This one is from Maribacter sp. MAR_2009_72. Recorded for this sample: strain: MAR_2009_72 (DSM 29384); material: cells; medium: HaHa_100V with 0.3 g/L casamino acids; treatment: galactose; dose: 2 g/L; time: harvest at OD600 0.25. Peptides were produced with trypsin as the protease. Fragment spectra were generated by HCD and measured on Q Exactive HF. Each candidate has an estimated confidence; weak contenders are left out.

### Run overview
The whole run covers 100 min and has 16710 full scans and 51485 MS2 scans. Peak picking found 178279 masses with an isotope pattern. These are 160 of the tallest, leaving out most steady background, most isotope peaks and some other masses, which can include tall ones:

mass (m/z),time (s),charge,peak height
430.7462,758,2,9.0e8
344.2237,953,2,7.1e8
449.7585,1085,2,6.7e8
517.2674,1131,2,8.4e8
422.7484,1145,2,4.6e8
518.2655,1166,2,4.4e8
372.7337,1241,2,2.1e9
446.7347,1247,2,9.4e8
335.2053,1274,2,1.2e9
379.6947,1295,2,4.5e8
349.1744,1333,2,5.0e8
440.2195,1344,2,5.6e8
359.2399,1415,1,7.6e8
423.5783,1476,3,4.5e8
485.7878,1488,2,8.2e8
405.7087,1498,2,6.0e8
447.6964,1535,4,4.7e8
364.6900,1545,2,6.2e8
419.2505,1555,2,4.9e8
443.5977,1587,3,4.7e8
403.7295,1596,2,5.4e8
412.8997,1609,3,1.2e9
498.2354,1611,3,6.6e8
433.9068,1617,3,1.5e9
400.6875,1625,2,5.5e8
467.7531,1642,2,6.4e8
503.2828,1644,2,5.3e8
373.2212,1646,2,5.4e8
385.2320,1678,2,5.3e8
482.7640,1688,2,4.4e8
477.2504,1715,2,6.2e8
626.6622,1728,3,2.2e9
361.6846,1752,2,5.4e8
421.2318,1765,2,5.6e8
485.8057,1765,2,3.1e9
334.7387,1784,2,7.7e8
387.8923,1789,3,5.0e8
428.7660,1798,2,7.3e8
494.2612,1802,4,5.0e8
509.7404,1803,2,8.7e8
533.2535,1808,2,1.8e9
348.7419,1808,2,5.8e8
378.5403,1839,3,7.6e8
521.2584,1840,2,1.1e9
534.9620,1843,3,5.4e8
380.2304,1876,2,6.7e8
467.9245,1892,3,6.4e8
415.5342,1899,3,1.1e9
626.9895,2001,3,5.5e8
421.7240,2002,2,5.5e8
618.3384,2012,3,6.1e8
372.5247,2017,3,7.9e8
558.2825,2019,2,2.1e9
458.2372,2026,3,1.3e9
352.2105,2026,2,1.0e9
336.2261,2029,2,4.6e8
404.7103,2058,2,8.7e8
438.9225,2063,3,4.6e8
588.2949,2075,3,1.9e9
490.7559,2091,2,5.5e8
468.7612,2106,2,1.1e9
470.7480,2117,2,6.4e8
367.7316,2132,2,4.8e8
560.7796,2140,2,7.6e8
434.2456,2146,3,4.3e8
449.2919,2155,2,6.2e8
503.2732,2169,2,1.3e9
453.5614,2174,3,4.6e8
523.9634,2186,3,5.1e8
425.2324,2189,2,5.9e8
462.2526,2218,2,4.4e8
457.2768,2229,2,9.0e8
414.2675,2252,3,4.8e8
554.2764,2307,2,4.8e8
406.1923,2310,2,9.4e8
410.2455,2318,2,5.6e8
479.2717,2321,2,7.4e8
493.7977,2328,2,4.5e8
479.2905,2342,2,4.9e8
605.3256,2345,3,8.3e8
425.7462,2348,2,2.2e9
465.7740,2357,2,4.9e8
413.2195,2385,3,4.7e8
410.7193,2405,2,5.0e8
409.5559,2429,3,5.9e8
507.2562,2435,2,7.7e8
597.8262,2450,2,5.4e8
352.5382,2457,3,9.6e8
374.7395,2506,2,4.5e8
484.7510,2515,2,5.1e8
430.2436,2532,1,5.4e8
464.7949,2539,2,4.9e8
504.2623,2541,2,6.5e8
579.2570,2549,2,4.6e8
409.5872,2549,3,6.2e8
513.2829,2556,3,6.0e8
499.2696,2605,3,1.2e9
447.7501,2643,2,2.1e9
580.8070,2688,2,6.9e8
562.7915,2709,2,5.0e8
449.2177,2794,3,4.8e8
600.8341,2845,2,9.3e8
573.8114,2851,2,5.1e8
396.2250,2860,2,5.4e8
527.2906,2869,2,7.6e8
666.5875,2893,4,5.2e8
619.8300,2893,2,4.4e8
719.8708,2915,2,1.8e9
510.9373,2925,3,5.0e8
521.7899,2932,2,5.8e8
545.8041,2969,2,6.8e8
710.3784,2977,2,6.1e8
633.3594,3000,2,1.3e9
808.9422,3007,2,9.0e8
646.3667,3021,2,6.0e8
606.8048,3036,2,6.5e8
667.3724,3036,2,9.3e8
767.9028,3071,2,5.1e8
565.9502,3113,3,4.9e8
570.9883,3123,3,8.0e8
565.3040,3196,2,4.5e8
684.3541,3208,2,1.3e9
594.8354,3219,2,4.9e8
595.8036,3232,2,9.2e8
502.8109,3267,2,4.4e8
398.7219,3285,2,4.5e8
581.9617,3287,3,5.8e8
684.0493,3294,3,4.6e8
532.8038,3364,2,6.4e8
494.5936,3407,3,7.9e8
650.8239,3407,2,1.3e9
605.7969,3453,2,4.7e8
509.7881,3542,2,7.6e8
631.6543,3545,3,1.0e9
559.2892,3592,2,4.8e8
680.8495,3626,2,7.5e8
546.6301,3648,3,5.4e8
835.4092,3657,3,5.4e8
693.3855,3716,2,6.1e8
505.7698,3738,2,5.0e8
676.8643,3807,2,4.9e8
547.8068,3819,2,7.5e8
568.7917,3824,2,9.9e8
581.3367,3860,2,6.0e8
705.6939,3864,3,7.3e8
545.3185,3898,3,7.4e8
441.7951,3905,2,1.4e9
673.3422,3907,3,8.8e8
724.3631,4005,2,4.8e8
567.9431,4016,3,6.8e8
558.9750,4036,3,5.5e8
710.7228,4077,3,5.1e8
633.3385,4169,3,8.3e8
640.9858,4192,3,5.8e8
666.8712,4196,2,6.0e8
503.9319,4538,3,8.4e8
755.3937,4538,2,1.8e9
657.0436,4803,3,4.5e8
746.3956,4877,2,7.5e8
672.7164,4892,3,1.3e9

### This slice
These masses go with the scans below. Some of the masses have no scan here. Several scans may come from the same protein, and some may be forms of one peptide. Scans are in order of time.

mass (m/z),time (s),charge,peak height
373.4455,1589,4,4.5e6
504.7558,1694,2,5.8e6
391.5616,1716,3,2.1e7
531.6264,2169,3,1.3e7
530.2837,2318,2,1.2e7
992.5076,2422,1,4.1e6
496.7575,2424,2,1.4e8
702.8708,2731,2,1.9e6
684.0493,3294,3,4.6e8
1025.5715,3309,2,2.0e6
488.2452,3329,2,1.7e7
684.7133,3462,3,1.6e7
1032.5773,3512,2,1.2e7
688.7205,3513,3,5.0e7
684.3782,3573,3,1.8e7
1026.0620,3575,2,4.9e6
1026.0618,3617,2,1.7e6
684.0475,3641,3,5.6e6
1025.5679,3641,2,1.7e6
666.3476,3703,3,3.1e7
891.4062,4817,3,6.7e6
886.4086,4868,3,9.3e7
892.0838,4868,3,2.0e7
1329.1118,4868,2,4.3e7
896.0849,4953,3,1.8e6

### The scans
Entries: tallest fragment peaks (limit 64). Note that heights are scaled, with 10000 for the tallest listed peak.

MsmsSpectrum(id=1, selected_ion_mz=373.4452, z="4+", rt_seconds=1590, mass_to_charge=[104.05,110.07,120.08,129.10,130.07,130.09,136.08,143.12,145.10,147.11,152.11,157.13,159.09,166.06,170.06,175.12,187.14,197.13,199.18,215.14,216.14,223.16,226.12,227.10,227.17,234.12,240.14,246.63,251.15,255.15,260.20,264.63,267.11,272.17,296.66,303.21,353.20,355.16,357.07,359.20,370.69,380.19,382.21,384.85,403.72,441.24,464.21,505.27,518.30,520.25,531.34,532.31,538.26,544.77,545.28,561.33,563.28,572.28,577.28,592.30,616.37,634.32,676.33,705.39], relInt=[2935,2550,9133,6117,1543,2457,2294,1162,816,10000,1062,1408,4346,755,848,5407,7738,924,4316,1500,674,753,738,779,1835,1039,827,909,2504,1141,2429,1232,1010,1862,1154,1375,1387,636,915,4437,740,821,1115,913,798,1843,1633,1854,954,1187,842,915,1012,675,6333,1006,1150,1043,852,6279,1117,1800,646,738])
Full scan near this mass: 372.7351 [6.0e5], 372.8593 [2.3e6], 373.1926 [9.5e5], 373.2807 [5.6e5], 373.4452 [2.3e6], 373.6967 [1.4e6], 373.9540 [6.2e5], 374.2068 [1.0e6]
Assignment: LHEGTFTLSSDRK
Conf.: confident, 99%
What each peak is: 110.07 -> imm. H, 120.08 -> imm. F, 129.10 -> y1-H2O, 130.09 -> y1-NH3, 147.11 -> y1, 152.11 -> y2²⁺, 223.16 -> a2, 251.15 -> b2, 296.66 -> y5²⁺, 303.21 -> y2, 353.20 -> y6²⁺, 380.19 -> b3, 403.72 -> y7²⁺, 505.27 -> y4, 520.25 -> b5-H2O, 538.26 -> b5, 592.30 -> y5, 705.39 -> y6
Another precursor seems to contribute: SKGPAMWSPR (3+, m/z 372.86): 175.12 -> y1, 216.14 -> b2, 272.17 -> y2, 359.20 -> y3, 441.24 -> b5, 545.28 -> y4, 572.28 -> b6, 676.33 -> y5

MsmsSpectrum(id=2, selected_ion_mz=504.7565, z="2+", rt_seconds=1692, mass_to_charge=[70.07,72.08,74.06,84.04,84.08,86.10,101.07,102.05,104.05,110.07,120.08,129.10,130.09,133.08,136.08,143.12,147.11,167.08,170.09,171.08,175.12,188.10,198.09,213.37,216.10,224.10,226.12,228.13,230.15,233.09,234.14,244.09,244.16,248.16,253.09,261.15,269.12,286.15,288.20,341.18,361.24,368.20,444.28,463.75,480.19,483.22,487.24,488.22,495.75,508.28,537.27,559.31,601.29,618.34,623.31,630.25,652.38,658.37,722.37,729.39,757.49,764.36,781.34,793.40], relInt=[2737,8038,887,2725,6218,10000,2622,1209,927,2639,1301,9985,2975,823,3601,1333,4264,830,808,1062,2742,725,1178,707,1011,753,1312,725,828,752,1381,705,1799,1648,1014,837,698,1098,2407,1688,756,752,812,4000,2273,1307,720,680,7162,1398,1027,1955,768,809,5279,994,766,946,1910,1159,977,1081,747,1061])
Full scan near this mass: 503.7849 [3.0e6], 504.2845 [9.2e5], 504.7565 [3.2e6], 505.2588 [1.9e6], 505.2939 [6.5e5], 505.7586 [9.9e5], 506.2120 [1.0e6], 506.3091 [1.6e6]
Assignment: QSAVDM(+15.99)LTK
Conf.: confident, 99%
What each peak is: 72.08 -> imm. V, 74.06 -> imm. T, 84.04 -> imm. Q-NH3, 84.08 -> imm. K-NH3, 86.10 -> imm. L/I, 101.07 -> a1, 104.05 -> imm. M, 129.10 -> y1-H2O, 130.09 -> y1-NH3, 147.11 -> y1, 188.10 -> a2, 198.09 -> b2-H2O, 216.10 -> b2, 230.15 -> y2-H2O, 248.16 -> y2, 269.12 -> b3-H2O, 361.24 -> y3, 368.20 -> b4-H2O, 444.28 -> y4-CH4SO, 483.22 -> b5-H2O, 495.75 -> precursor-H2O²⁺, 508.28 -> y4, 623.31 -> y5, 630.25 -> b6-H2O, 722.37 -> y6, 793.40 -> y7

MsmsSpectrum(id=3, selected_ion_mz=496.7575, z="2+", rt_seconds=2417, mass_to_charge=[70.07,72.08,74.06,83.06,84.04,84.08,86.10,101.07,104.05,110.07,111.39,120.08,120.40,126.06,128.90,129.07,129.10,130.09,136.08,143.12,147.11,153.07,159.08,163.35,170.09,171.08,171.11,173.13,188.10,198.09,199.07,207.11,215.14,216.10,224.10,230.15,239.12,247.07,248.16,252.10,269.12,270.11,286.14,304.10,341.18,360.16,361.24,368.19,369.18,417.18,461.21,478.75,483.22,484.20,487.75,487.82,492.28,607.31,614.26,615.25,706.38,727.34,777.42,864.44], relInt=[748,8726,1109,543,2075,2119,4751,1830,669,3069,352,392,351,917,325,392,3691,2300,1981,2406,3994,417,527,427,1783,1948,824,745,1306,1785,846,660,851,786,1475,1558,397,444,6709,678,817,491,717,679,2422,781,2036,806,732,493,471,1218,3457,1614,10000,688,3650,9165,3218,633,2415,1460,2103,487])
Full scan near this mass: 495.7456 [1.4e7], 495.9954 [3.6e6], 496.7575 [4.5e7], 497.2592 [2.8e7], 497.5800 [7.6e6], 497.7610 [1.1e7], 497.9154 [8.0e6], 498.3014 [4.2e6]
Relative to scan 2, this peptide measures about 16.00 Da lighter. Shared peaks include that scan's b2, y1, y2 and y3. Shifted by that mass: that scan's y4 to 492.28, y5 to 607.31, y6 to 706.38, y7 to 777.42.
Assignment: QSAVDMLTK
Conf.: confident, 99%
What each peak is: 72.08 -> imm. V, 74.06 -> imm. T, 84.04 -> imm. Q-NH3, 84.08 -> imm. K-NH3, 86.10 -> imm. L/I, 101.07 -> a1, 104.05 -> imm. M, 129.10 -> y1-H2O, 130.09 -> y1-NH3, 143.12 -> int. AV-CO, 147.11 -> y1, 159.08 -> int. SA, 171.11 -> int. AV, 188.10 -> a2, 198.09 -> b2-H2O, 199.07 -> b2-NH3, 215.14 -> int. LT, 216.10 -> b2, 230.15 -> y2-H2O, 247.07 -> int. DM, 248.16 -> y2, 269.12 -> b3-H2O, 270.11 -> b3-NH3, 286.14 -> int. AVD, 360.16 -> int. DML, 361.24 -> y3, 368.19 -> b4-H2O, 369.18 -> b4-NH3, 417.18 -> int. AVDM, 461.21 -> int. DMLT, 483.22 -> b5-H2O, 484.20 -> b5-NH3, 487.75 -> precursor-H2O²⁺, 492.28 -> y4, 607.31 -> y5, 614.26 -> b6-H2O, 615.25 -> b6-NH3, 706.38 -> y6, 727.34 -> b7-H2O, 777.42 -> y7, 864.44 -> y8

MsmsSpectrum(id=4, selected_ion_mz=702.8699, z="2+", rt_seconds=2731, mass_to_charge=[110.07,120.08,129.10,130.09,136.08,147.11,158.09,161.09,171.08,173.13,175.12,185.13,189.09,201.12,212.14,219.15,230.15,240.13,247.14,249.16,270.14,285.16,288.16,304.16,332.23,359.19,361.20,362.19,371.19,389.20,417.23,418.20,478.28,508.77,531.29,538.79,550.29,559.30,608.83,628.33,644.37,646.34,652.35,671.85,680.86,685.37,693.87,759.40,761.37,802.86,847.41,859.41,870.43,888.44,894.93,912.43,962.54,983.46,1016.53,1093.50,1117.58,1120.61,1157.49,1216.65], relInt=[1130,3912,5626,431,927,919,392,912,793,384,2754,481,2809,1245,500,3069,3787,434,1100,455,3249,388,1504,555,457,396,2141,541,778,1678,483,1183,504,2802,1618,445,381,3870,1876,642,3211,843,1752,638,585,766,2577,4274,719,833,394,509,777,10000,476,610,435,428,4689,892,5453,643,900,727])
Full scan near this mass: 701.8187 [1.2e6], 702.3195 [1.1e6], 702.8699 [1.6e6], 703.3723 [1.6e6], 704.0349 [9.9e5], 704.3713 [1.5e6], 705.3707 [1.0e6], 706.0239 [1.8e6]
Assignment: TSVTKEDILNER
Conf.: confident, 99%
What each peak is: 158.09 -> y1-NH3, 161.09 -> a2, 171.08 -> b2-H2O, 173.13 -> int. VT-CO, 175.12 -> y1, 189.09 -> b2, 201.12 -> int. VT, 212.14 -> int. TK-H2O, 230.15 -> int. TK, 270.14 -> b3-H2O, 288.16 -> b3, 304.16 -> y2, 359.19 -> int. TKE, 371.19 -> b4-H2O, 389.20 -> b4, 418.20 -> y3, 508.77 -> y8²⁺, 531.29 -> y4, 550.29 -> y9-H2O²⁺, 559.30 -> y9²⁺, 608.83 -> y10²⁺, 628.33 -> b6-H2O, 644.37 -> y5, 646.34 -> b6, 652.35 -> y11²⁺, 693.87 -> precursor-H2O²⁺, 759.40 -> y6, 761.37 -> b7, 870.43 -> y7-H2O, 888.44 -> y7, 1016.53 -> y8, 1117.58 -> y9, 1216.65 -> y10

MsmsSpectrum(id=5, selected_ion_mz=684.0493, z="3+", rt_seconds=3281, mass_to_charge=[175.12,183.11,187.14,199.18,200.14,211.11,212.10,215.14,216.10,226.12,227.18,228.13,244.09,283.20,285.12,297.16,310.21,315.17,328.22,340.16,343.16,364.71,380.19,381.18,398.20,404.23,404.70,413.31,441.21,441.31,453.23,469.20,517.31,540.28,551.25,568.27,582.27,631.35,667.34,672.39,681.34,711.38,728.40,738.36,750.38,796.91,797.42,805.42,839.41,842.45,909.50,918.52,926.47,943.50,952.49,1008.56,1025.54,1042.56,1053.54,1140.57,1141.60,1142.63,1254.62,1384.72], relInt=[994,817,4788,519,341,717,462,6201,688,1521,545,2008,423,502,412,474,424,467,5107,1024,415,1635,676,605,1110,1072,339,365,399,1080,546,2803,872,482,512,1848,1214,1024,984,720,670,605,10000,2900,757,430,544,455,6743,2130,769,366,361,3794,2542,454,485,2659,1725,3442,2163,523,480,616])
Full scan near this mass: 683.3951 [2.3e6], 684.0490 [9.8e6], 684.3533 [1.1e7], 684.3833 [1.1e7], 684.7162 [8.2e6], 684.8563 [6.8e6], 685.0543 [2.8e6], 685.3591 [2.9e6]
Assignment: TLLLPQNEVVTNPNLTQR
Conf.: confident, 99%
What each peak is: 175.12 -> y1, 187.14 -> a2, 199.18 -> int. LL-CO, 212.10 -> int. NP, 215.14 -> b2, 216.10 -> int. TN, 226.12 -> int. PQ, 227.18 -> int. LL, 244.09 -> int. NE, 310.21 -> b3-H2O, 328.22 -> b3, 340.16 -> int. PQN, 343.16 -> int. NEV, 364.71 -> y6²⁺, 404.23 -> y3, 413.31 -> a4, 441.31 -> b4, 469.20 -> int. PQNE, 517.31 -> y4, 568.27 -> int. PQNEV, 631.35 -> y5, 667.34 -> int. PQNEVV, 711.38 -> y6-NH3, 728.40 -> y6, 796.91 -> y14-NH3²⁺, 805.42 -> y14²⁺, 842.45 -> y7, 909.50 -> b8, 926.47 -> y8-NH3, 943.50 -> y8, 1025.54 -> y9-NH3, 1042.56 -> y9, 1384.72 -> y12
Another precursor seems to contribute: LNSTITGVEMFR (2+, m/z 684.35): 228.13 -> b2, 315.17 -> b3, 453.23 -> y3, 582.27 -> y4, 681.34 -> y5, 738.36 -> y6, 839.41 -> y7, 952.49 -> y8, 1053.54 -> y9, 1140.57 -> y10, 1254.62 -> y11

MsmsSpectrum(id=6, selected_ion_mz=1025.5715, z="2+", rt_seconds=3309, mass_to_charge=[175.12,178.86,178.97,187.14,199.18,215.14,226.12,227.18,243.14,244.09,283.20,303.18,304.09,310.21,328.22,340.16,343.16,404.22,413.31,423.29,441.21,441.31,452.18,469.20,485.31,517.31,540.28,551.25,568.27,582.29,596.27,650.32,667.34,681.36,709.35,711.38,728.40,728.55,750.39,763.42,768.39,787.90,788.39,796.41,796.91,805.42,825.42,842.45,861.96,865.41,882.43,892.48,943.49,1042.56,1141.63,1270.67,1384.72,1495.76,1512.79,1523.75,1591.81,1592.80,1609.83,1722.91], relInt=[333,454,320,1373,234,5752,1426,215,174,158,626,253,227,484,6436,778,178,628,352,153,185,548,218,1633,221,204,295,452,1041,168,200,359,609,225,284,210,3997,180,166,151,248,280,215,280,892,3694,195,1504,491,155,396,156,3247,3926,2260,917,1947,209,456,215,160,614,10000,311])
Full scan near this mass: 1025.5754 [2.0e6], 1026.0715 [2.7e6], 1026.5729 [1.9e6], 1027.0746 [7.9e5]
Same neutral mass as scan 5, in a different charge state and at about the same time. Shared peaks include that scan's y3, y4, y6, y7, y8, y9, y12 and y14²⁺.
Assignment: TLLLPQNEVVTNPNLTQR
Conf.: confident, 99%
What each peak is: 175.12 -> y1, 187.14 -> a2, 199.18 -> int. LL-CO, 215.14 -> b2, 226.12 -> int. PQ, 227.18 -> int. LL, 244.09 -> int. NE, 303.18 -> y2, 310.21 -> b3-H2O, 328.22 -> b3, 340.16 -> int. PQN, 343.16 -> int. NEV, 404.22 -> y3, 413.31 -> a4, 441.31 -> b4, 469.20 -> int. PQNE, 517.31 -> y4, 568.27 -> int. PQNEV, 667.34 -> int. PQNEVV, 711.38 -> y6-NH3, 728.40 -> y6, 796.41 -> y14-H2O²⁺, 796.91 -> y14-NH3²⁺, 805.42 -> y14²⁺, 825.42 -> y7-NH3, 842.45 -> y7, 861.96 -> y15²⁺, 892.48 -> b8-NH3, 943.49 -> y8, 1042.56 -> y9, 1141.63 -> y10, 1270.67 -> y11, 1384.72 -> y12, 1495.76 -> y13-NH3, 1512.79 -> y13, 1591.81 -> y14-H2O, 1592.80 -> y14-NH3, 1609.83 -> y14, 1722.91 -> y15

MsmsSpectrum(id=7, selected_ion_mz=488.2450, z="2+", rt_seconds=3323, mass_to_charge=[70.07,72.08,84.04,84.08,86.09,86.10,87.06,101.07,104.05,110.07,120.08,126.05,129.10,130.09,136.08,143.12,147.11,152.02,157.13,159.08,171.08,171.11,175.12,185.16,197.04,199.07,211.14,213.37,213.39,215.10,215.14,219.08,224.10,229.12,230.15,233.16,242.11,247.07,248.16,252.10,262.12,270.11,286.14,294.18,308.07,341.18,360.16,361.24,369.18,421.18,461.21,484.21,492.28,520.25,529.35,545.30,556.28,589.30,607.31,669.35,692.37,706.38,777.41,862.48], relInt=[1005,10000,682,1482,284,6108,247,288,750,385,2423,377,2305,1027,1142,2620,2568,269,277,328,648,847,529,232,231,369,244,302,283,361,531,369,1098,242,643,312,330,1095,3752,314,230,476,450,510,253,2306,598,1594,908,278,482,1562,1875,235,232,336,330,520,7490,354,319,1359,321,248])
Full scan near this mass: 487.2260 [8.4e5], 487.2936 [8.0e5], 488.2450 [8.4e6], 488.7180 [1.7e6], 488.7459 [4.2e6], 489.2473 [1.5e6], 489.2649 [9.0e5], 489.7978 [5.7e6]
Against scan 3, the neutral mass is about 17.02 Da lighter. The peaks in common include that scan's y1, y2, y3, y4, y5, y6 and y7. Moved by the same mass: scan 3's b2 to 199.07.
Assignment: (-17.03)-QSAVDMLTK
Conf.: confident, 99%
What each peak is: 72.08 -> imm. V, 84.04 -> a1, 84.08 -> imm. K-NH3, 86.10 -> imm. L/I, 101.07 -> imm. Q, 104.05 -> imm. M, 129.10 -> y1-H2O, 130.09 -> y1-NH3, 143.12 -> int. AV-CO, 147.11 -> y1, 159.08 -> int. SA, 171.08 -> a2, 171.11 -> int. AV, 199.07 -> b2, 215.10 -> int. VD, 215.14 -> int. LT, 219.08 -> int. DM-CO, 230.15 -> y2-H2O, 242.11 -> a3, 247.07 -> int. DM, 248.16 -> y2, 252.10 -> b3-H2O, 270.11 -> b3, 286.14 -> int. AVD, 341.18 -> a4, 360.16 -> int. DML, 361.24 -> y3, 369.18 -> b4, 461.21 -> int. DMLT, 484.21 -> b5, 492.28 -> y4, 589.30 -> y5-H2O, 607.31 -> y5, 706.38 -> y6, 777.41 -> y7

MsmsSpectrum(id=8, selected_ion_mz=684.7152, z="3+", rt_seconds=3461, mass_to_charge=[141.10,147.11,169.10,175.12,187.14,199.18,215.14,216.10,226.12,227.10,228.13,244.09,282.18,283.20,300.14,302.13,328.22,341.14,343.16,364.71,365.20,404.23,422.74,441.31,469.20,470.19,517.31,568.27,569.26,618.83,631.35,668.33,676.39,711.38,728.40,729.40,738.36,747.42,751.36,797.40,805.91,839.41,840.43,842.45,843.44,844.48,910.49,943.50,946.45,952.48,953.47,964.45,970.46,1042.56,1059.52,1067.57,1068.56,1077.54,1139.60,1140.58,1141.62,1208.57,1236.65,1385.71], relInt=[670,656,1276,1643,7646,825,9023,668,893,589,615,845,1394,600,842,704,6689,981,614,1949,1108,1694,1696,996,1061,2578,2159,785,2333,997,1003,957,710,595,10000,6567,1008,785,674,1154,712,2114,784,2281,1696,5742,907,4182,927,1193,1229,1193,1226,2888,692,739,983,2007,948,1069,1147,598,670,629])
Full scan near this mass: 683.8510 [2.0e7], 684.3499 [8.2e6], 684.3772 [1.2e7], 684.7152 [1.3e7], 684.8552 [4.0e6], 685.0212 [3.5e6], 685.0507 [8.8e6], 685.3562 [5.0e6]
Assignment: TLLLPQN(+0.98)EVVTNPNLTQR picked at isotope +1
Conf.: leaning, 80%
Other possibilities: TLLLPQ(+0.98)NEVVTNPNLTQR picked at isotope +1, doubtful, 5%; another sequence or form, doubtful, 15%
What each peak is (best match): 175.12 -> y1, 187.14 -> a2, 215.14 -> b2, 216.10 -> int. TN, 226.12 -> int. PQ, 228.13 -> int. NL, 244.09 -> int. QN(+0.98), 328.22 -> b3, 341.14 -> int. PQN(+0.98), 364.71 -> y6²⁺, 404.23 -> y3, 441.31 -> b4, 470.19 -> int. PQN(+0.98)E, 517.31 -> y4, 569.26 -> int. PQN(+0.98)EV, 631.35 -> y5, 668.33 -> int. PQN(+0.98)EVV, 711.38 -> y6-NH3, 728.40 -> y6, 797.40 -> y14-NH3²⁺, 805.91 -> y14²⁺, 842.45 -> y7, 910.49 -> b8, 943.50 -> y8, 1042.56 -> y9, 1385.71 -> y12

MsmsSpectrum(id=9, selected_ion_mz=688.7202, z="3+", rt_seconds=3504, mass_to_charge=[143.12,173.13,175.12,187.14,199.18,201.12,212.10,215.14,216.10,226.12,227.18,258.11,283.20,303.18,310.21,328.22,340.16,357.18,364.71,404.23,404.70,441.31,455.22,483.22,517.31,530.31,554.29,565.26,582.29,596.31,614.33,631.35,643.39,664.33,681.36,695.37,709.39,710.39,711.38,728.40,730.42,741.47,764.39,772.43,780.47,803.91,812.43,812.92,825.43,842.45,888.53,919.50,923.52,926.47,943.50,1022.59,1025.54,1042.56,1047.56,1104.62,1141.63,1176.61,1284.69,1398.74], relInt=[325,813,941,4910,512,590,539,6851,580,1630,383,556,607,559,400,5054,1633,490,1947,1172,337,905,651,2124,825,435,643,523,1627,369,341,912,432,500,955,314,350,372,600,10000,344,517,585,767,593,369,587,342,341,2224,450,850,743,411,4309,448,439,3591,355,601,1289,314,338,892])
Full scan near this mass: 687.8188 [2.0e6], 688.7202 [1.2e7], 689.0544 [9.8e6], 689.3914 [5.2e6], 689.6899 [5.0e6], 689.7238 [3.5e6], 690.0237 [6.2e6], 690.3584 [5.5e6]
Compared with scan 6, this peptide measures about 14.01 Da heavier. The peaks in common include that scan's y2, y3, y4, y6, y7, y8, y9 and y10. Shifted by that mass, divided by the ion's charge: that scan's y11 to 1284.69, y12 to 1398.74, y14²⁺ to 812.43.
Assignment: TLLLPQNE(+14.02)VVTNPNLTQR
Conf.: fairly confident, 90%
What each peak is: 173.13 -> int. VT-CO, 175.12 -> y1, 187.14 -> a2, 199.18 -> int. LL-CO, 201.12 -> int. VT, 212.10 -> int. NP, 215.14 -> b2, 216.10 -> int. TN, 226.12 -> int. PQ, 227.18 -> int. LL, 258.11 -> int. NE(+14.02), 303.18 -> y2, 310.21 -> b3-H2O, 328.22 -> b3, 340.16 -> int. PQN, 357.18 -> int. NE(+14.02)V, 364.71 -> y6²⁺, 404.23 -> y3, 441.31 -> b4, 483.22 -> int. PQNE(+14.02), 517.31 -> y4, 554.29 -> int. PNLTQ, 582.29 -> int. PQNE(+14.02)V, 614.33 -> y5-NH3, 631.35 -> y5, 681.36 -> int. PQNE(+14.02)VV, 710.39 -> y6-H2O, 711.38 -> y6-NH3, 728.40 -> y6, 780.47 -> b7, 803.91 -> y14-NH3²⁺, 812.43 -> y14²⁺, 825.43 -> y7-NH3, 842.45 -> y7, 923.52 -> b8, 926.47 -> y8-NH3, 943.50 -> y8, 1022.59 -> b9, 1025.54 -> y9-NH3, 1042.56 -> y9, 1141.63 -> y10, 1284.69 -> y11, 1398.74 -> y12

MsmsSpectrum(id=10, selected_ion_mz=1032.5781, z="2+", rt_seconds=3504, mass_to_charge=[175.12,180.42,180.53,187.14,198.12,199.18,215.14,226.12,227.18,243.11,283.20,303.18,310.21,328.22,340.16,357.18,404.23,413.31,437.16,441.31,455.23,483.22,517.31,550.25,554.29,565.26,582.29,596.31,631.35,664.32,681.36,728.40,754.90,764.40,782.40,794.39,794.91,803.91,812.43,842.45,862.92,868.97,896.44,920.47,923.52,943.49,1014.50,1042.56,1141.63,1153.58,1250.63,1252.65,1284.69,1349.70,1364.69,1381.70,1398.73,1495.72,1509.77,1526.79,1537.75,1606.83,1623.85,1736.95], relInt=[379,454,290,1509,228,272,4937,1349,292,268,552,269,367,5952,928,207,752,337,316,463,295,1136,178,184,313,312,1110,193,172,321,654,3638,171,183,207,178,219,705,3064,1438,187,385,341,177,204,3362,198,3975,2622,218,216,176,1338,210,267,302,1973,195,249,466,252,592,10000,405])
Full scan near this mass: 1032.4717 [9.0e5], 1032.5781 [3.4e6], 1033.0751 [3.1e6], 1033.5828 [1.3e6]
Same neutral mass as scan 9, in a different charge state and at about the same time. Shared peaks include that scan's y6, y7, y8, y9, y10, y11, y12 and y14²⁺.
Assignment: TLLLPQNE(+14.02)VVTNPNLTQR
Conf.: fairly confident, 90%
What each peak is: 175.12 -> y1, 187.14 -> a2, 198.12 -> int. PQ-CO, 199.18 -> int. LL-CO, 215.14 -> b2, 226.12 -> int. PQ, 227.18 -> int. LL, 243.11 -> int. QN, 303.18 -> y2, 310.21 -> b3-H2O, 328.22 -> b3, 340.16 -> int. PQN, 357.18 -> int. NE(+14.02)V, 404.23 -> y3, 413.31 -> a4, 441.31 -> b4, 483.22 -> int. PQNE(+14.02), 517.31 -> y4, 554.29 -> int. PNLTQ, 582.29 -> int. PQNE(+14.02)V, 631.35 -> y5, 728.40 -> y6, 803.91 -> y14-NH3²⁺, 812.43 -> y14²⁺, 842.45 -> y7, 868.97 -> y15²⁺, 923.52 -> b8, 943.49 -> y8, 1042.56 -> y9, 1141.63 -> y10, 1284.69 -> y11, 1381.70 -> y12-NH3, 1398.73 -> y12, 1509.77 -> y13-NH3, 1526.79 -> y13, 1606.83 -> y14-NH3, 1623.85 -> y14

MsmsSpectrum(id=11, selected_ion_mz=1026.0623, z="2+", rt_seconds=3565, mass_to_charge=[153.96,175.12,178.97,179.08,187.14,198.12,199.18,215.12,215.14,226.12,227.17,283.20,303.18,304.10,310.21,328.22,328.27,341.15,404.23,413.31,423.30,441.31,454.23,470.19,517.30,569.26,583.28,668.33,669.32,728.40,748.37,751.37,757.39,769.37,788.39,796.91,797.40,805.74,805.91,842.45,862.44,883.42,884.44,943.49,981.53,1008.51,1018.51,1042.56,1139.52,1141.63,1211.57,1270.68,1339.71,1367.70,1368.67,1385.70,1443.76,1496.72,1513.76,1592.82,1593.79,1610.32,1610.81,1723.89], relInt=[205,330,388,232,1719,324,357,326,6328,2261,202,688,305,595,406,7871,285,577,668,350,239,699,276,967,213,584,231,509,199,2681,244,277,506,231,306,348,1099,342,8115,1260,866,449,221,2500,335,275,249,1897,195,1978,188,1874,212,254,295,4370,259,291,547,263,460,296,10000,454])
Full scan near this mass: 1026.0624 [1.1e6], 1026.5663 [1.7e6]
Relative to scan 6, this peptide measures about 0.98 Da heavier. Recurring here: that scan's y3, y4, y6, y7, y8, y9, y10 and y11. Shifted by that mass, divided by the ion's charge: scan 6's y12 to 1385.70, y13 to 1513.76, y14 to 1610.81, y14²⁺ to 805.91, y15 to 1723.89.
Assignment: TLLLPQN(+0.98)EVVTNPNLTQR
Conf.: confident, 99%
What each peak is: 175.12 -> y1, 187.14 -> a2, 198.12 -> int. PQ-CO, 199.18 -> int. LL-CO, 215.14 -> b2, 226.12 -> int. PQ, 227.17 -> int. LL, 303.18 -> y2, 310.21 -> b3-H2O, 328.22 -> b3, 341.15 -> int. PQN(+0.98), 404.23 -> y3, 413.31 -> a4, 423.30 -> b4-H2O, 441.31 -> b4, 454.23 -> int. LPQN(+0.98), 470.19 -> int. PQN(+0.98)E, 517.30 -> y4, 569.26 -> int. PQN(+0.98)EV, 728.40 -> y6, 748.37 -> y13-H2O²⁺, 757.39 -> y13²⁺, 796.91 -> y14-H2O²⁺, 797.40 -> y14-NH3²⁺, 805.91 -> y14²⁺, 842.45 -> y7, 862.44 -> y15²⁺, 943.49 -> y8, 1042.56 -> y9, 1141.63 -> y10, 1270.68 -> y11, 1367.70 -> y12-H2O, 1368.67 -> y12-NH3, 1385.70 -> y12, 1496.72 -> y13-NH3, 1513.76 -> y13, 1592.82 -> y14-H2O, 1593.79 -> y14-NH3, 1610.81 -> y14, 1723.89 -> y15

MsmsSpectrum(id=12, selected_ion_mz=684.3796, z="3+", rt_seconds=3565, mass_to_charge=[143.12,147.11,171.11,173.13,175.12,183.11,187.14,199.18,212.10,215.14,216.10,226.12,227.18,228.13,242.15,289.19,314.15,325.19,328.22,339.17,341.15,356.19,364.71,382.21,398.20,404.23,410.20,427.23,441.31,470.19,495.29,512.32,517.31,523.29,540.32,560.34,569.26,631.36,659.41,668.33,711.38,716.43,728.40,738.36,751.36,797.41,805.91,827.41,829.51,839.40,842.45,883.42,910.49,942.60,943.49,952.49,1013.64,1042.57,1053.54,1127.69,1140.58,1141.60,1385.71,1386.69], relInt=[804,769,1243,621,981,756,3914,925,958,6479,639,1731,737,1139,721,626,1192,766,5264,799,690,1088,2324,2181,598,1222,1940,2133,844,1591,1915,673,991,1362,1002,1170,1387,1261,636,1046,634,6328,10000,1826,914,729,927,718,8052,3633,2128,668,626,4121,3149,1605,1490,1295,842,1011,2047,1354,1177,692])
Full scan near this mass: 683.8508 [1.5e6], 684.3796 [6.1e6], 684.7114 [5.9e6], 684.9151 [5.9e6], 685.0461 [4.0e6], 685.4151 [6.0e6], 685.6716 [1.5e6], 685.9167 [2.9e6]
The same neutral mass as scan 11, at another charge and at about the same time. The peaks in common include that scan's y3, y4, y6, y7, y8, y9, y12 and y14²⁺.
Assignment: TLLLPQN(+0.98)EVVTNPNLTQR
Conf.: fairly confident, 85%
Other possibilities: TLLLPQ(+0.98)NEVVTNPNLTQR, doubtful, 10%
What each peak is (best match): 175.12 -> y1, 187.14 -> a2, 215.14 -> b2, 325.19 -> int. PNL, 328.22 -> b3, 341.15 -> int. PQN(+0.98), 356.19 -> y6-NH3²⁺, 364.71 -> y6²⁺, 404.23 -> y3, 441.31 -> b4, 470.19 -> int. PQN(+0.98)E, 517.31 -> y4, 569.26 -> int. PQN(+0.98)EV, 631.36 -> y5, 668.33 -> int. PQN(+0.98)EVV, 711.38 -> y6-NH3, 728.40 -> y6, 805.91 -> y14²⁺, 842.45 -> y7, 910.49 -> b8, 943.49 -> y8, 1042.57 -> y9, 1385.71 -> y12

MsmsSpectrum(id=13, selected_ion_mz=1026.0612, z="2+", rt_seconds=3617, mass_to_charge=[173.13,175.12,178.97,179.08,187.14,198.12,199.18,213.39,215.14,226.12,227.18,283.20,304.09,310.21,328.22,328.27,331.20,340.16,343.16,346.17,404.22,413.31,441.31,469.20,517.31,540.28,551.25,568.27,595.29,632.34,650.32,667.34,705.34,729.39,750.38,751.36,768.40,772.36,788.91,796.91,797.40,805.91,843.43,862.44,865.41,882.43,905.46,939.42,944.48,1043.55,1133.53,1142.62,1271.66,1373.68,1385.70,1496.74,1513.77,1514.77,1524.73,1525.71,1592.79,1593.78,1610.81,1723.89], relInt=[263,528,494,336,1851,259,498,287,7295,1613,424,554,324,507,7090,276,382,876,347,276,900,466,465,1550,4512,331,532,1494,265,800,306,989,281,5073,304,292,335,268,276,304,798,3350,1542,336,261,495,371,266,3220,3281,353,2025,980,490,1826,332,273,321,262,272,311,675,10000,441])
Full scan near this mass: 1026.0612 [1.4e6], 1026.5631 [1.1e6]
Same precursor as scan 11. A modification may sit on another residue here, which would move the fragments between the two sites. Recurring here: scan 11's y3, y4, y12, y13, y14, y14²⁺, y15 and y15²⁺.
Assignment: TLLLPQNEVVTNPN(+0.98)LTQR
Conf.: confident, 99%
What each peak is: 175.12 -> y1, 187.14 -> a2, 198.12 -> int. PQ-CO, 199.18 -> int. LL-CO, 215.14 -> b2, 226.12 -> int. PQ, 227.18 -> int. LL, 310.21 -> b3-H2O, 328.22 -> b3, 340.16 -> int. PQN, 343.16 -> int. NEV, 404.22 -> y3, 413.31 -> a4, 441.31 -> b4, 469.20 -> int. PQNE, 517.31 -> y4, 568.27 -> int. PQNEV, 632.34 -> y5, 667.34 -> int. PQNEVV, 729.39 -> y6, 796.91 -> y14-H2O²⁺, 797.40 -> y14-NH3²⁺, 805.91 -> y14²⁺, 843.43 -> y7, 862.44 -> y15²⁺, 944.48 -> y8, 1043.55 -> y9, 1142.62 -> y10, 1271.66 -> y11, 1385.70 -> y12, 1496.74 -> y13-NH3, 1513.77 -> y13, 1514.77 -> y13 13C, 1592.79 -> y14-H2O, 1593.78 -> y14-NH3, 1610.81 -> y14, 1723.89 -> y15

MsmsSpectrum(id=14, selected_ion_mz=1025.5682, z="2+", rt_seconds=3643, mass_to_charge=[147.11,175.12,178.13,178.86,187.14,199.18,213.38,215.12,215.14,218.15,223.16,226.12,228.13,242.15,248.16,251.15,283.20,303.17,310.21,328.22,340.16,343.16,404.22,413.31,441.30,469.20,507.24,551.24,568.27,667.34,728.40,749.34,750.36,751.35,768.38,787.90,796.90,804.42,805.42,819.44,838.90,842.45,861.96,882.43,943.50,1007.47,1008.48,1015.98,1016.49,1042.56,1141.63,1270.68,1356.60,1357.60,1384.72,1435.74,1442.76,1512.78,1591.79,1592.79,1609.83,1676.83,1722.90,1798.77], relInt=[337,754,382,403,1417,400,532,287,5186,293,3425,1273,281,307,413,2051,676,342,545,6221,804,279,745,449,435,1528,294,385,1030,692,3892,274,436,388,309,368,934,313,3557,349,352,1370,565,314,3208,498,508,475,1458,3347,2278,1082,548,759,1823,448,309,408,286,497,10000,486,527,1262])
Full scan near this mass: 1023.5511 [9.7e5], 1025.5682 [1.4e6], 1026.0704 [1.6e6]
Same neutral mass as scan 5, at another charge, but 6 min later. Shared peaks include that scan's y1, y3, y6, y7, y8, y9, y12 and y14²⁺.
Assignment: TLLLPQNEVVTNPNLTQR
Conf.: confident, 99%
What each peak is: 175.12 -> y1, 187.14 -> a2, 215.14 -> b2, 226.12 -> int. PQ, 228.13 -> int. NL, 303.17 -> y2, 310.21 -> b3-H2O, 328.22 -> b3, 340.16 -> int. PQN, 343.16 -> int. NEV, 404.22 -> y3, 413.31 -> a4, 441.30 -> b4, 469.20 -> int. PQNE, 568.27 -> int. PQNEV, 667.34 -> int. PQNEVV, 728.40 -> y6, 796.90 -> y14-NH3²⁺, 805.42 -> y14²⁺, 842.45 -> y7, 861.96 -> y15²⁺, 943.50 -> y8, 1042.56 -> y9, 1141.63 -> y10, 1270.68 -> y11, 1384.72 -> y12, 1512.78 -> y13, 1592.79 -> y14-NH3, 1609.83 -> y14, 1722.90 -> y15

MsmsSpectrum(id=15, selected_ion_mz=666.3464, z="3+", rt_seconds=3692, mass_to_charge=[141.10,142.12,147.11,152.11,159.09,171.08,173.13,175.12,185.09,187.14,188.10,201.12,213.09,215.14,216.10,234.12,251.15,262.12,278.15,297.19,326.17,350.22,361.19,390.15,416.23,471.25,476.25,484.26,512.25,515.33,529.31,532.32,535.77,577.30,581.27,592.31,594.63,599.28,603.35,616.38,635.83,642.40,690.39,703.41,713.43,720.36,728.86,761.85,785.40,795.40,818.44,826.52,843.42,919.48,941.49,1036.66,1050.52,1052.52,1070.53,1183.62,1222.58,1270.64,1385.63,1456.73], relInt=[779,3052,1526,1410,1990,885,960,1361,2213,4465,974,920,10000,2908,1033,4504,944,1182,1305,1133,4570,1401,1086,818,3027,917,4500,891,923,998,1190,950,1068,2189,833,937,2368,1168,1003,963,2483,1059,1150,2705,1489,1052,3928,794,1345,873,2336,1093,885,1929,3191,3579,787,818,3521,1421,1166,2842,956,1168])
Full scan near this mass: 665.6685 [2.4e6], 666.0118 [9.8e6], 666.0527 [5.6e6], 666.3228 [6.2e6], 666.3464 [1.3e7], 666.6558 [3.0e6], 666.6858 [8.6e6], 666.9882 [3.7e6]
Assignment: LTPDIWSIEGGHLTPTMK picked at isotope +1
Conf.: confident, 99%
What each peak is: 147.11 -> y1, 159.09 -> imm. W, 187.14 -> a2, 215.14 -> b2, 278.15 -> y2, 326.17 -> int. PDI, 361.19 -> y3-H2O, 471.25 -> y9²⁺, 476.25 -> y4, 535.77 -> y10²⁺, 577.30 -> y5, 592.31 -> y11²⁺, 594.63 -> y16³⁺, 599.28 -> int. PDIWS, 635.83 -> y12²⁺, 690.39 -> y6, 720.36 -> y13-NH3²⁺, 728.86 -> y13²⁺, 785.40 -> y14²⁺, 795.40 -> b7-H2O, 941.49 -> y9, 1052.52 -> y10-H2O, 1070.53 -> y10, 1183.62 -> y11, 1270.64 -> y12, 1456.73 -> y13

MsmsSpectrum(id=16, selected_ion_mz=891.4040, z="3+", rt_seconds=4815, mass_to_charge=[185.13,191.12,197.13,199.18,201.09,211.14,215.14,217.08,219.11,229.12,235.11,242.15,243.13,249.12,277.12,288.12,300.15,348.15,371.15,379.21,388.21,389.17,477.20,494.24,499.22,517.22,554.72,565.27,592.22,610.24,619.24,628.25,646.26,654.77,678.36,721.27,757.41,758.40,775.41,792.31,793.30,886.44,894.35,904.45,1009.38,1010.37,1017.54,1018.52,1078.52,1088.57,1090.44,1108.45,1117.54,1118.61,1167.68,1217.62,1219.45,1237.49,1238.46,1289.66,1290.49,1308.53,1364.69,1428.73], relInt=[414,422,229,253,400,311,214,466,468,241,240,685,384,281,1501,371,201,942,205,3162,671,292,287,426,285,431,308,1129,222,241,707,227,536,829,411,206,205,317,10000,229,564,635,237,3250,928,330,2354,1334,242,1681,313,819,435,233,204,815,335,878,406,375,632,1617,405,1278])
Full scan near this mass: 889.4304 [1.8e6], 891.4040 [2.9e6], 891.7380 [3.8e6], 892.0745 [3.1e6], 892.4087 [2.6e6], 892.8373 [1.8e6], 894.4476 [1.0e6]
Assignment: TDATQEM(+15.99)TDVEAFEALEPIADGFR
Conf.: confident, 99%
What each peak is: 185.13 -> int. AL, 191.12 -> int. AF-CO, 201.09 -> int. EA, 211.14 -> int. PI, 215.14 -> int. LE-CO, 217.08 -> b2, 219.11 -> int. AF, 229.12 -> int. VE, 243.13 -> int. LE, 249.12 -> int. FE-CO, 277.12 -> int. FE, 288.12 -> b3, 300.15 -> int. VEA, 348.15 -> int. EAF, 371.15 -> b4-H2O, 379.21 -> y3, 388.21 -> y7²⁺, 389.17 -> b4, 494.24 -> y4, 499.22 -> b5-H2O, 517.22 -> b5, 565.27 -> y5, 628.25 -> b6-H2O, 646.26 -> b6, 678.36 -> y6, 775.41 -> y7, 793.30 -> b7, 886.44 -> y8-H2O, 894.35 -> b8, 904.45 -> y8, 1009.38 -> b9, 1017.54 -> y9, 1088.57 -> y10, 1090.44 -> b10-H2O, 1108.45 -> b10, 1217.62 -> y11, 1237.49 -> b11, 1308.53 -> b12, 1364.69 -> y12

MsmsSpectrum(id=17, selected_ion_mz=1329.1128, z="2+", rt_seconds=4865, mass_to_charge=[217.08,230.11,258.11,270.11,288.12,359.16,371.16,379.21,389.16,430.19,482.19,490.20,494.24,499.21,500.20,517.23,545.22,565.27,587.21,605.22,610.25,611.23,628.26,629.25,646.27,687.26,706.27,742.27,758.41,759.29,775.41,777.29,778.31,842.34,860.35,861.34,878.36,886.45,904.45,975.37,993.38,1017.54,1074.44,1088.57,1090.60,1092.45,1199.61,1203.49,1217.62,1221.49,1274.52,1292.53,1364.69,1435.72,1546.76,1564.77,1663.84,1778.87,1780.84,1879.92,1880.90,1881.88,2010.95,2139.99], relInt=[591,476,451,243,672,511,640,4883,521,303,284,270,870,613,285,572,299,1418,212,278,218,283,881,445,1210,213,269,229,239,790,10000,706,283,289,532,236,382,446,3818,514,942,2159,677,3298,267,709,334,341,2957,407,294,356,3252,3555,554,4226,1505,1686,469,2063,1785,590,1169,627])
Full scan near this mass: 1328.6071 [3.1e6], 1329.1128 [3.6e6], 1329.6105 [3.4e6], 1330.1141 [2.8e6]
Assignment: TDATQEMTDVEAFEALEPIADGFR picked at isotope +1
Conf.: confident, 99%
What each peak is: 217.08 -> b2, 230.11 -> int. TQ, 258.11 -> int. QE, 270.11 -> b3-H2O, 288.12 -> b3, 359.16 -> int. TQE, 371.16 -> b4-H2O, 379.21 -> y3, 389.16 -> b4, 430.19 -> int. ATQE, 490.20 -> int. TQEM, 494.24 -> y4, 499.21 -> b5-H2O, 500.20 -> b5-NH3, 517.23 -> b5, 565.27 -> y5, 628.26 -> b6-H2O, 646.27 -> b6, 759.29 -> b7-H2O, 775.41 -> y7, 860.35 -> b8-H2O, 878.36 -> b8, 886.45 -> y8-H2O, 904.45 -> y8, 975.37 -> b9-H2O, 993.38 -> b9, 1017.54 -> y9, 1074.44 -> b10-H2O, 1088.57 -> y10, 1092.45 -> b10, 1199.61 -> y11-H2O, 1203.49 -> b11-H2O, 1217.62 -> y11, 1221.49 -> b11, 1274.52 -> b12-H2O, 1292.53 -> b12, 1364.69 -> y12, 1435.72 -> y13, 1546.76 -> y14-H2O, 1564.77 -> y14, 1663.84 -> y15, 1778.87 -> y16, 1879.92 -> y17, 2010.95 -> y18, 2139.99 -> y19

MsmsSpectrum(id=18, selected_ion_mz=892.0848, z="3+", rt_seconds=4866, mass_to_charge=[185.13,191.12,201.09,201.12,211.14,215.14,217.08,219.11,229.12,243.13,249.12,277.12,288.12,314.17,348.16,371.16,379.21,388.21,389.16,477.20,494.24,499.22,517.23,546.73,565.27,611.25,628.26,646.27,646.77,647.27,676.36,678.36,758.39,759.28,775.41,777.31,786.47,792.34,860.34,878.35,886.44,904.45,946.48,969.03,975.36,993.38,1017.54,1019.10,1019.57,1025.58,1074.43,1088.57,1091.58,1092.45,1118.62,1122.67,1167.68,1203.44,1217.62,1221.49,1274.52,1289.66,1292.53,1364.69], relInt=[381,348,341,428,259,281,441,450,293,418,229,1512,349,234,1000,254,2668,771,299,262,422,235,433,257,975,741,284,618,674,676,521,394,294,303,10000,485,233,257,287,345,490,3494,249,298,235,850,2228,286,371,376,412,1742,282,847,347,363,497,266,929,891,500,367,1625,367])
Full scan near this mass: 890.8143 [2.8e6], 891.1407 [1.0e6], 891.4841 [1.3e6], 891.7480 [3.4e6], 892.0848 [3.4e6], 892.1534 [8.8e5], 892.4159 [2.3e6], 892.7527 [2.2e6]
Assignment: TDATQEM(+15.99)TDVEAFEALEPIADGFR picked at isotope +2
Conf.: fairly confident, 90%
What each peak is: 185.13 -> int. AL, 191.12 -> int. AF-CO, 201.09 -> int. EA, 201.12 -> int. VE-CO, 211.14 -> int. PI, 215.14 -> int. LE-CO, 217.08 -> b2, 219.11 -> int. AF, 229.12 -> int. VE, 243.13 -> int. LE, 249.12 -> int. FE-CO, 277.12 -> int. FE, 288.12 -> b3, 314.17 -> int. EAL, 348.16 -> int. EAF, 371.16 -> b4-H2O, 379.21 -> y3, 388.21 -> y7²⁺, 389.16 -> b4, 494.24 -> y4, 499.22 -> b5-H2O, 517.23 -> b5, 565.27 -> y5, 628.26 -> b6-H2O, 646.27 -> b6, 647.27 -> b6 13C, 678.36 -> y6, 775.41 -> y7, 886.44 -> y8-H2O, 904.45 -> y8, 1017.54 -> y9, 1088.57 -> y10, 1217.62 -> y11, 1364.69 -> y12

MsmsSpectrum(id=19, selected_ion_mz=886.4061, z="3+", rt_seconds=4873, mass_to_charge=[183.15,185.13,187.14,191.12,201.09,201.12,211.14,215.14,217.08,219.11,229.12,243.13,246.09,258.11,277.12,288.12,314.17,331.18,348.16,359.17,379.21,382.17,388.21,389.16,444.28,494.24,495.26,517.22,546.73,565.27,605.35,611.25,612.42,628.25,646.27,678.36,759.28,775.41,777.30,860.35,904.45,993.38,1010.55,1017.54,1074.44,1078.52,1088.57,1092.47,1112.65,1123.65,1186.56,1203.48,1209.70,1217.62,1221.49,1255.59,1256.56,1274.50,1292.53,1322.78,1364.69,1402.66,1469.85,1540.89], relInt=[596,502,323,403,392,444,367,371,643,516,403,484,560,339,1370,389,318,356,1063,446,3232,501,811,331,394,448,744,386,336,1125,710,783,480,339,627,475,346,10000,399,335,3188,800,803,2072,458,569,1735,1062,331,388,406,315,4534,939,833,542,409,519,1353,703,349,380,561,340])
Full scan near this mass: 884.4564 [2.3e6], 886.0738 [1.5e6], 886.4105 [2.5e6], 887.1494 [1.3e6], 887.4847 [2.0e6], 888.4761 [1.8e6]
Assignment: TDATQEMTDVEAFEALEPIADGFR picked at isotope +1
Conf.: confident, 99%
What each peak is: 183.15 -> int. PI-CO, 185.13 -> int. AL, 191.12 -> int. AF-CO, 201.09 -> int. EA, 201.12 -> int. VE-CO, 211.14 -> int. PI, 215.14 -> int. LE-CO, 217.08 -> b2, 219.11 -> int. AF, 229.12 -> int. VE, 243.13 -> int. LE, 258.11 -> int. QE, 277.12 -> int. FE, 288.12 -> b3, 314.17 -> int. EAL, 348.16 -> int. EAF, 379.21 -> y3, 388.21 -> y7²⁺, 389.16 -> b4, 494.24 -> y4, 517.22 -> b5, 565.27 -> y5, 646.27 -> b6, 678.36 -> y6, 775.41 -> y7, 860.35 -> b8-H2O, 904.45 -> y8, 993.38 -> b9, 1017.54 -> y9, 1074.44 -> b10-H2O, 1088.57 -> y10, 1203.48 -> b11-H2O, 1217.62 -> y11, 1221.49 -> b11, 1292.53 -> b12, 1364.69 -> y12

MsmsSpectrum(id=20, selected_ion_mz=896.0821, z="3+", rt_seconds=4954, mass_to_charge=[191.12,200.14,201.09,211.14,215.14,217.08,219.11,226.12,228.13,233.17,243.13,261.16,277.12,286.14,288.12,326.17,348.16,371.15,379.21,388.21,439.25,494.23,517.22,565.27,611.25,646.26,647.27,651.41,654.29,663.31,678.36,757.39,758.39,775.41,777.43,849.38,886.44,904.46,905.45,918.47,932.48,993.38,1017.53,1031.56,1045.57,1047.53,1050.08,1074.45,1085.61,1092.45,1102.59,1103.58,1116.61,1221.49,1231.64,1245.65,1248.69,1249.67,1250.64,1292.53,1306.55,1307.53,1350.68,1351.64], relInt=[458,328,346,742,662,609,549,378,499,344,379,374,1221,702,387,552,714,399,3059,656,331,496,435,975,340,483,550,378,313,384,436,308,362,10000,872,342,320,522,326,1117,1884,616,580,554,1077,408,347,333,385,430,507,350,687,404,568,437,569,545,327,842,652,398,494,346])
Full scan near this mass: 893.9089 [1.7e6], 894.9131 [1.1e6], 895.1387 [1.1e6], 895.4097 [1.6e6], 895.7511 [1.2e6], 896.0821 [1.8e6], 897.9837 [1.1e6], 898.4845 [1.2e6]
Assignment: TDATQEM(+15.99)TDVEAFEALE(+14.02)PIADGFR
Conf.: tentative, 50%
Other possibilities: TDATQEM(+15.99)TDVEAFE(+14.02)ALEPIADGFR, doubtful, 20%; another sequence or form, doubtful, 30%
What each peak is (best match): 191.12 -> int. AF-CO, 201.09 -> int. EA, 211.14 -> int. PI, 217.08 -> b2, 219.11 -> int. AF, 277.12 -> int. FE, 288.12 -> b3, 348.16 -> int. EAF, 371.15 -> b4-H2O, 379.21 -> y3, 388.21 -> y7²⁺, 494.23 -> y4, 517.22 -> b5, 565.27 -> y5, 646.26 -> b6, 678.36 -> y6, 757.39 -> y7-H2O, 758.39 -> y7-NH3, 775.41 -> y7, 918.47 -> y8, 1031.56 -> y9, 1102.59 -> y10, 1231.64 -> y11

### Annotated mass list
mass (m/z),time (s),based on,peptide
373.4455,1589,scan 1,LHEGTFTLSSDRK
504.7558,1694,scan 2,QSAVDM(+15.99)LTK
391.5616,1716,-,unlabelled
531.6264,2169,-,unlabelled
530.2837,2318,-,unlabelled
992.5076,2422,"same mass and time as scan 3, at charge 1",QSAVDMLTK
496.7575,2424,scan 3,QSAVDMLTK
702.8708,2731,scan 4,TSVTKEDILNER
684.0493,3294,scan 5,TLLLPQNEVVTNPNLTQR
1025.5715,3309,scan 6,TLLLPQNEVVTNPNLTQR
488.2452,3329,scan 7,(-17.03)-QSAVDMLTK
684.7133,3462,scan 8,TLLLPQN(+0.98)EVVTNPNLTQR picked at isotope +1 (uncertain)
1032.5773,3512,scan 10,TLLLPQNE(+14.02)VVTNPNLTQR
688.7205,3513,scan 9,TLLLPQNE(+14.02)VVTNPNLTQR
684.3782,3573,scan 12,TLLLPQN(+0.98)EVVTNPNLTQR (site uncertain)
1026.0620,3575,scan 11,TLLLPQN(+0.98)EVVTNPNLTQR
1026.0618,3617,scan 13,TLLLPQNEVVTNPN(+0.98)LTQR
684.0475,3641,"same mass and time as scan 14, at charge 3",TLLLPQNEVVTNPNLTQR
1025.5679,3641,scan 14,TLLLPQNEVVTNPNLTQR
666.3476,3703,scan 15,LTPDIWSIEGGHLTPTMK picked at isotope +1
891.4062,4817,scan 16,TDATQEM(+15.99)TDVEAFEALEPIADGFR
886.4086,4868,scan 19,TDATQEMTDVEAFEALEPIADGFR picked at isotope +1
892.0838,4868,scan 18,TDATQEM(+15.99)TDVEAFEALEPIADGFR picked at isotope +2
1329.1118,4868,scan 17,TDATQEMTDVEAFEALEPIADGFR picked at isotope +1
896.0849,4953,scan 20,TDATQEM(+15.99)TDVEAFEALE(+14.02)PIADGFR (only a guess)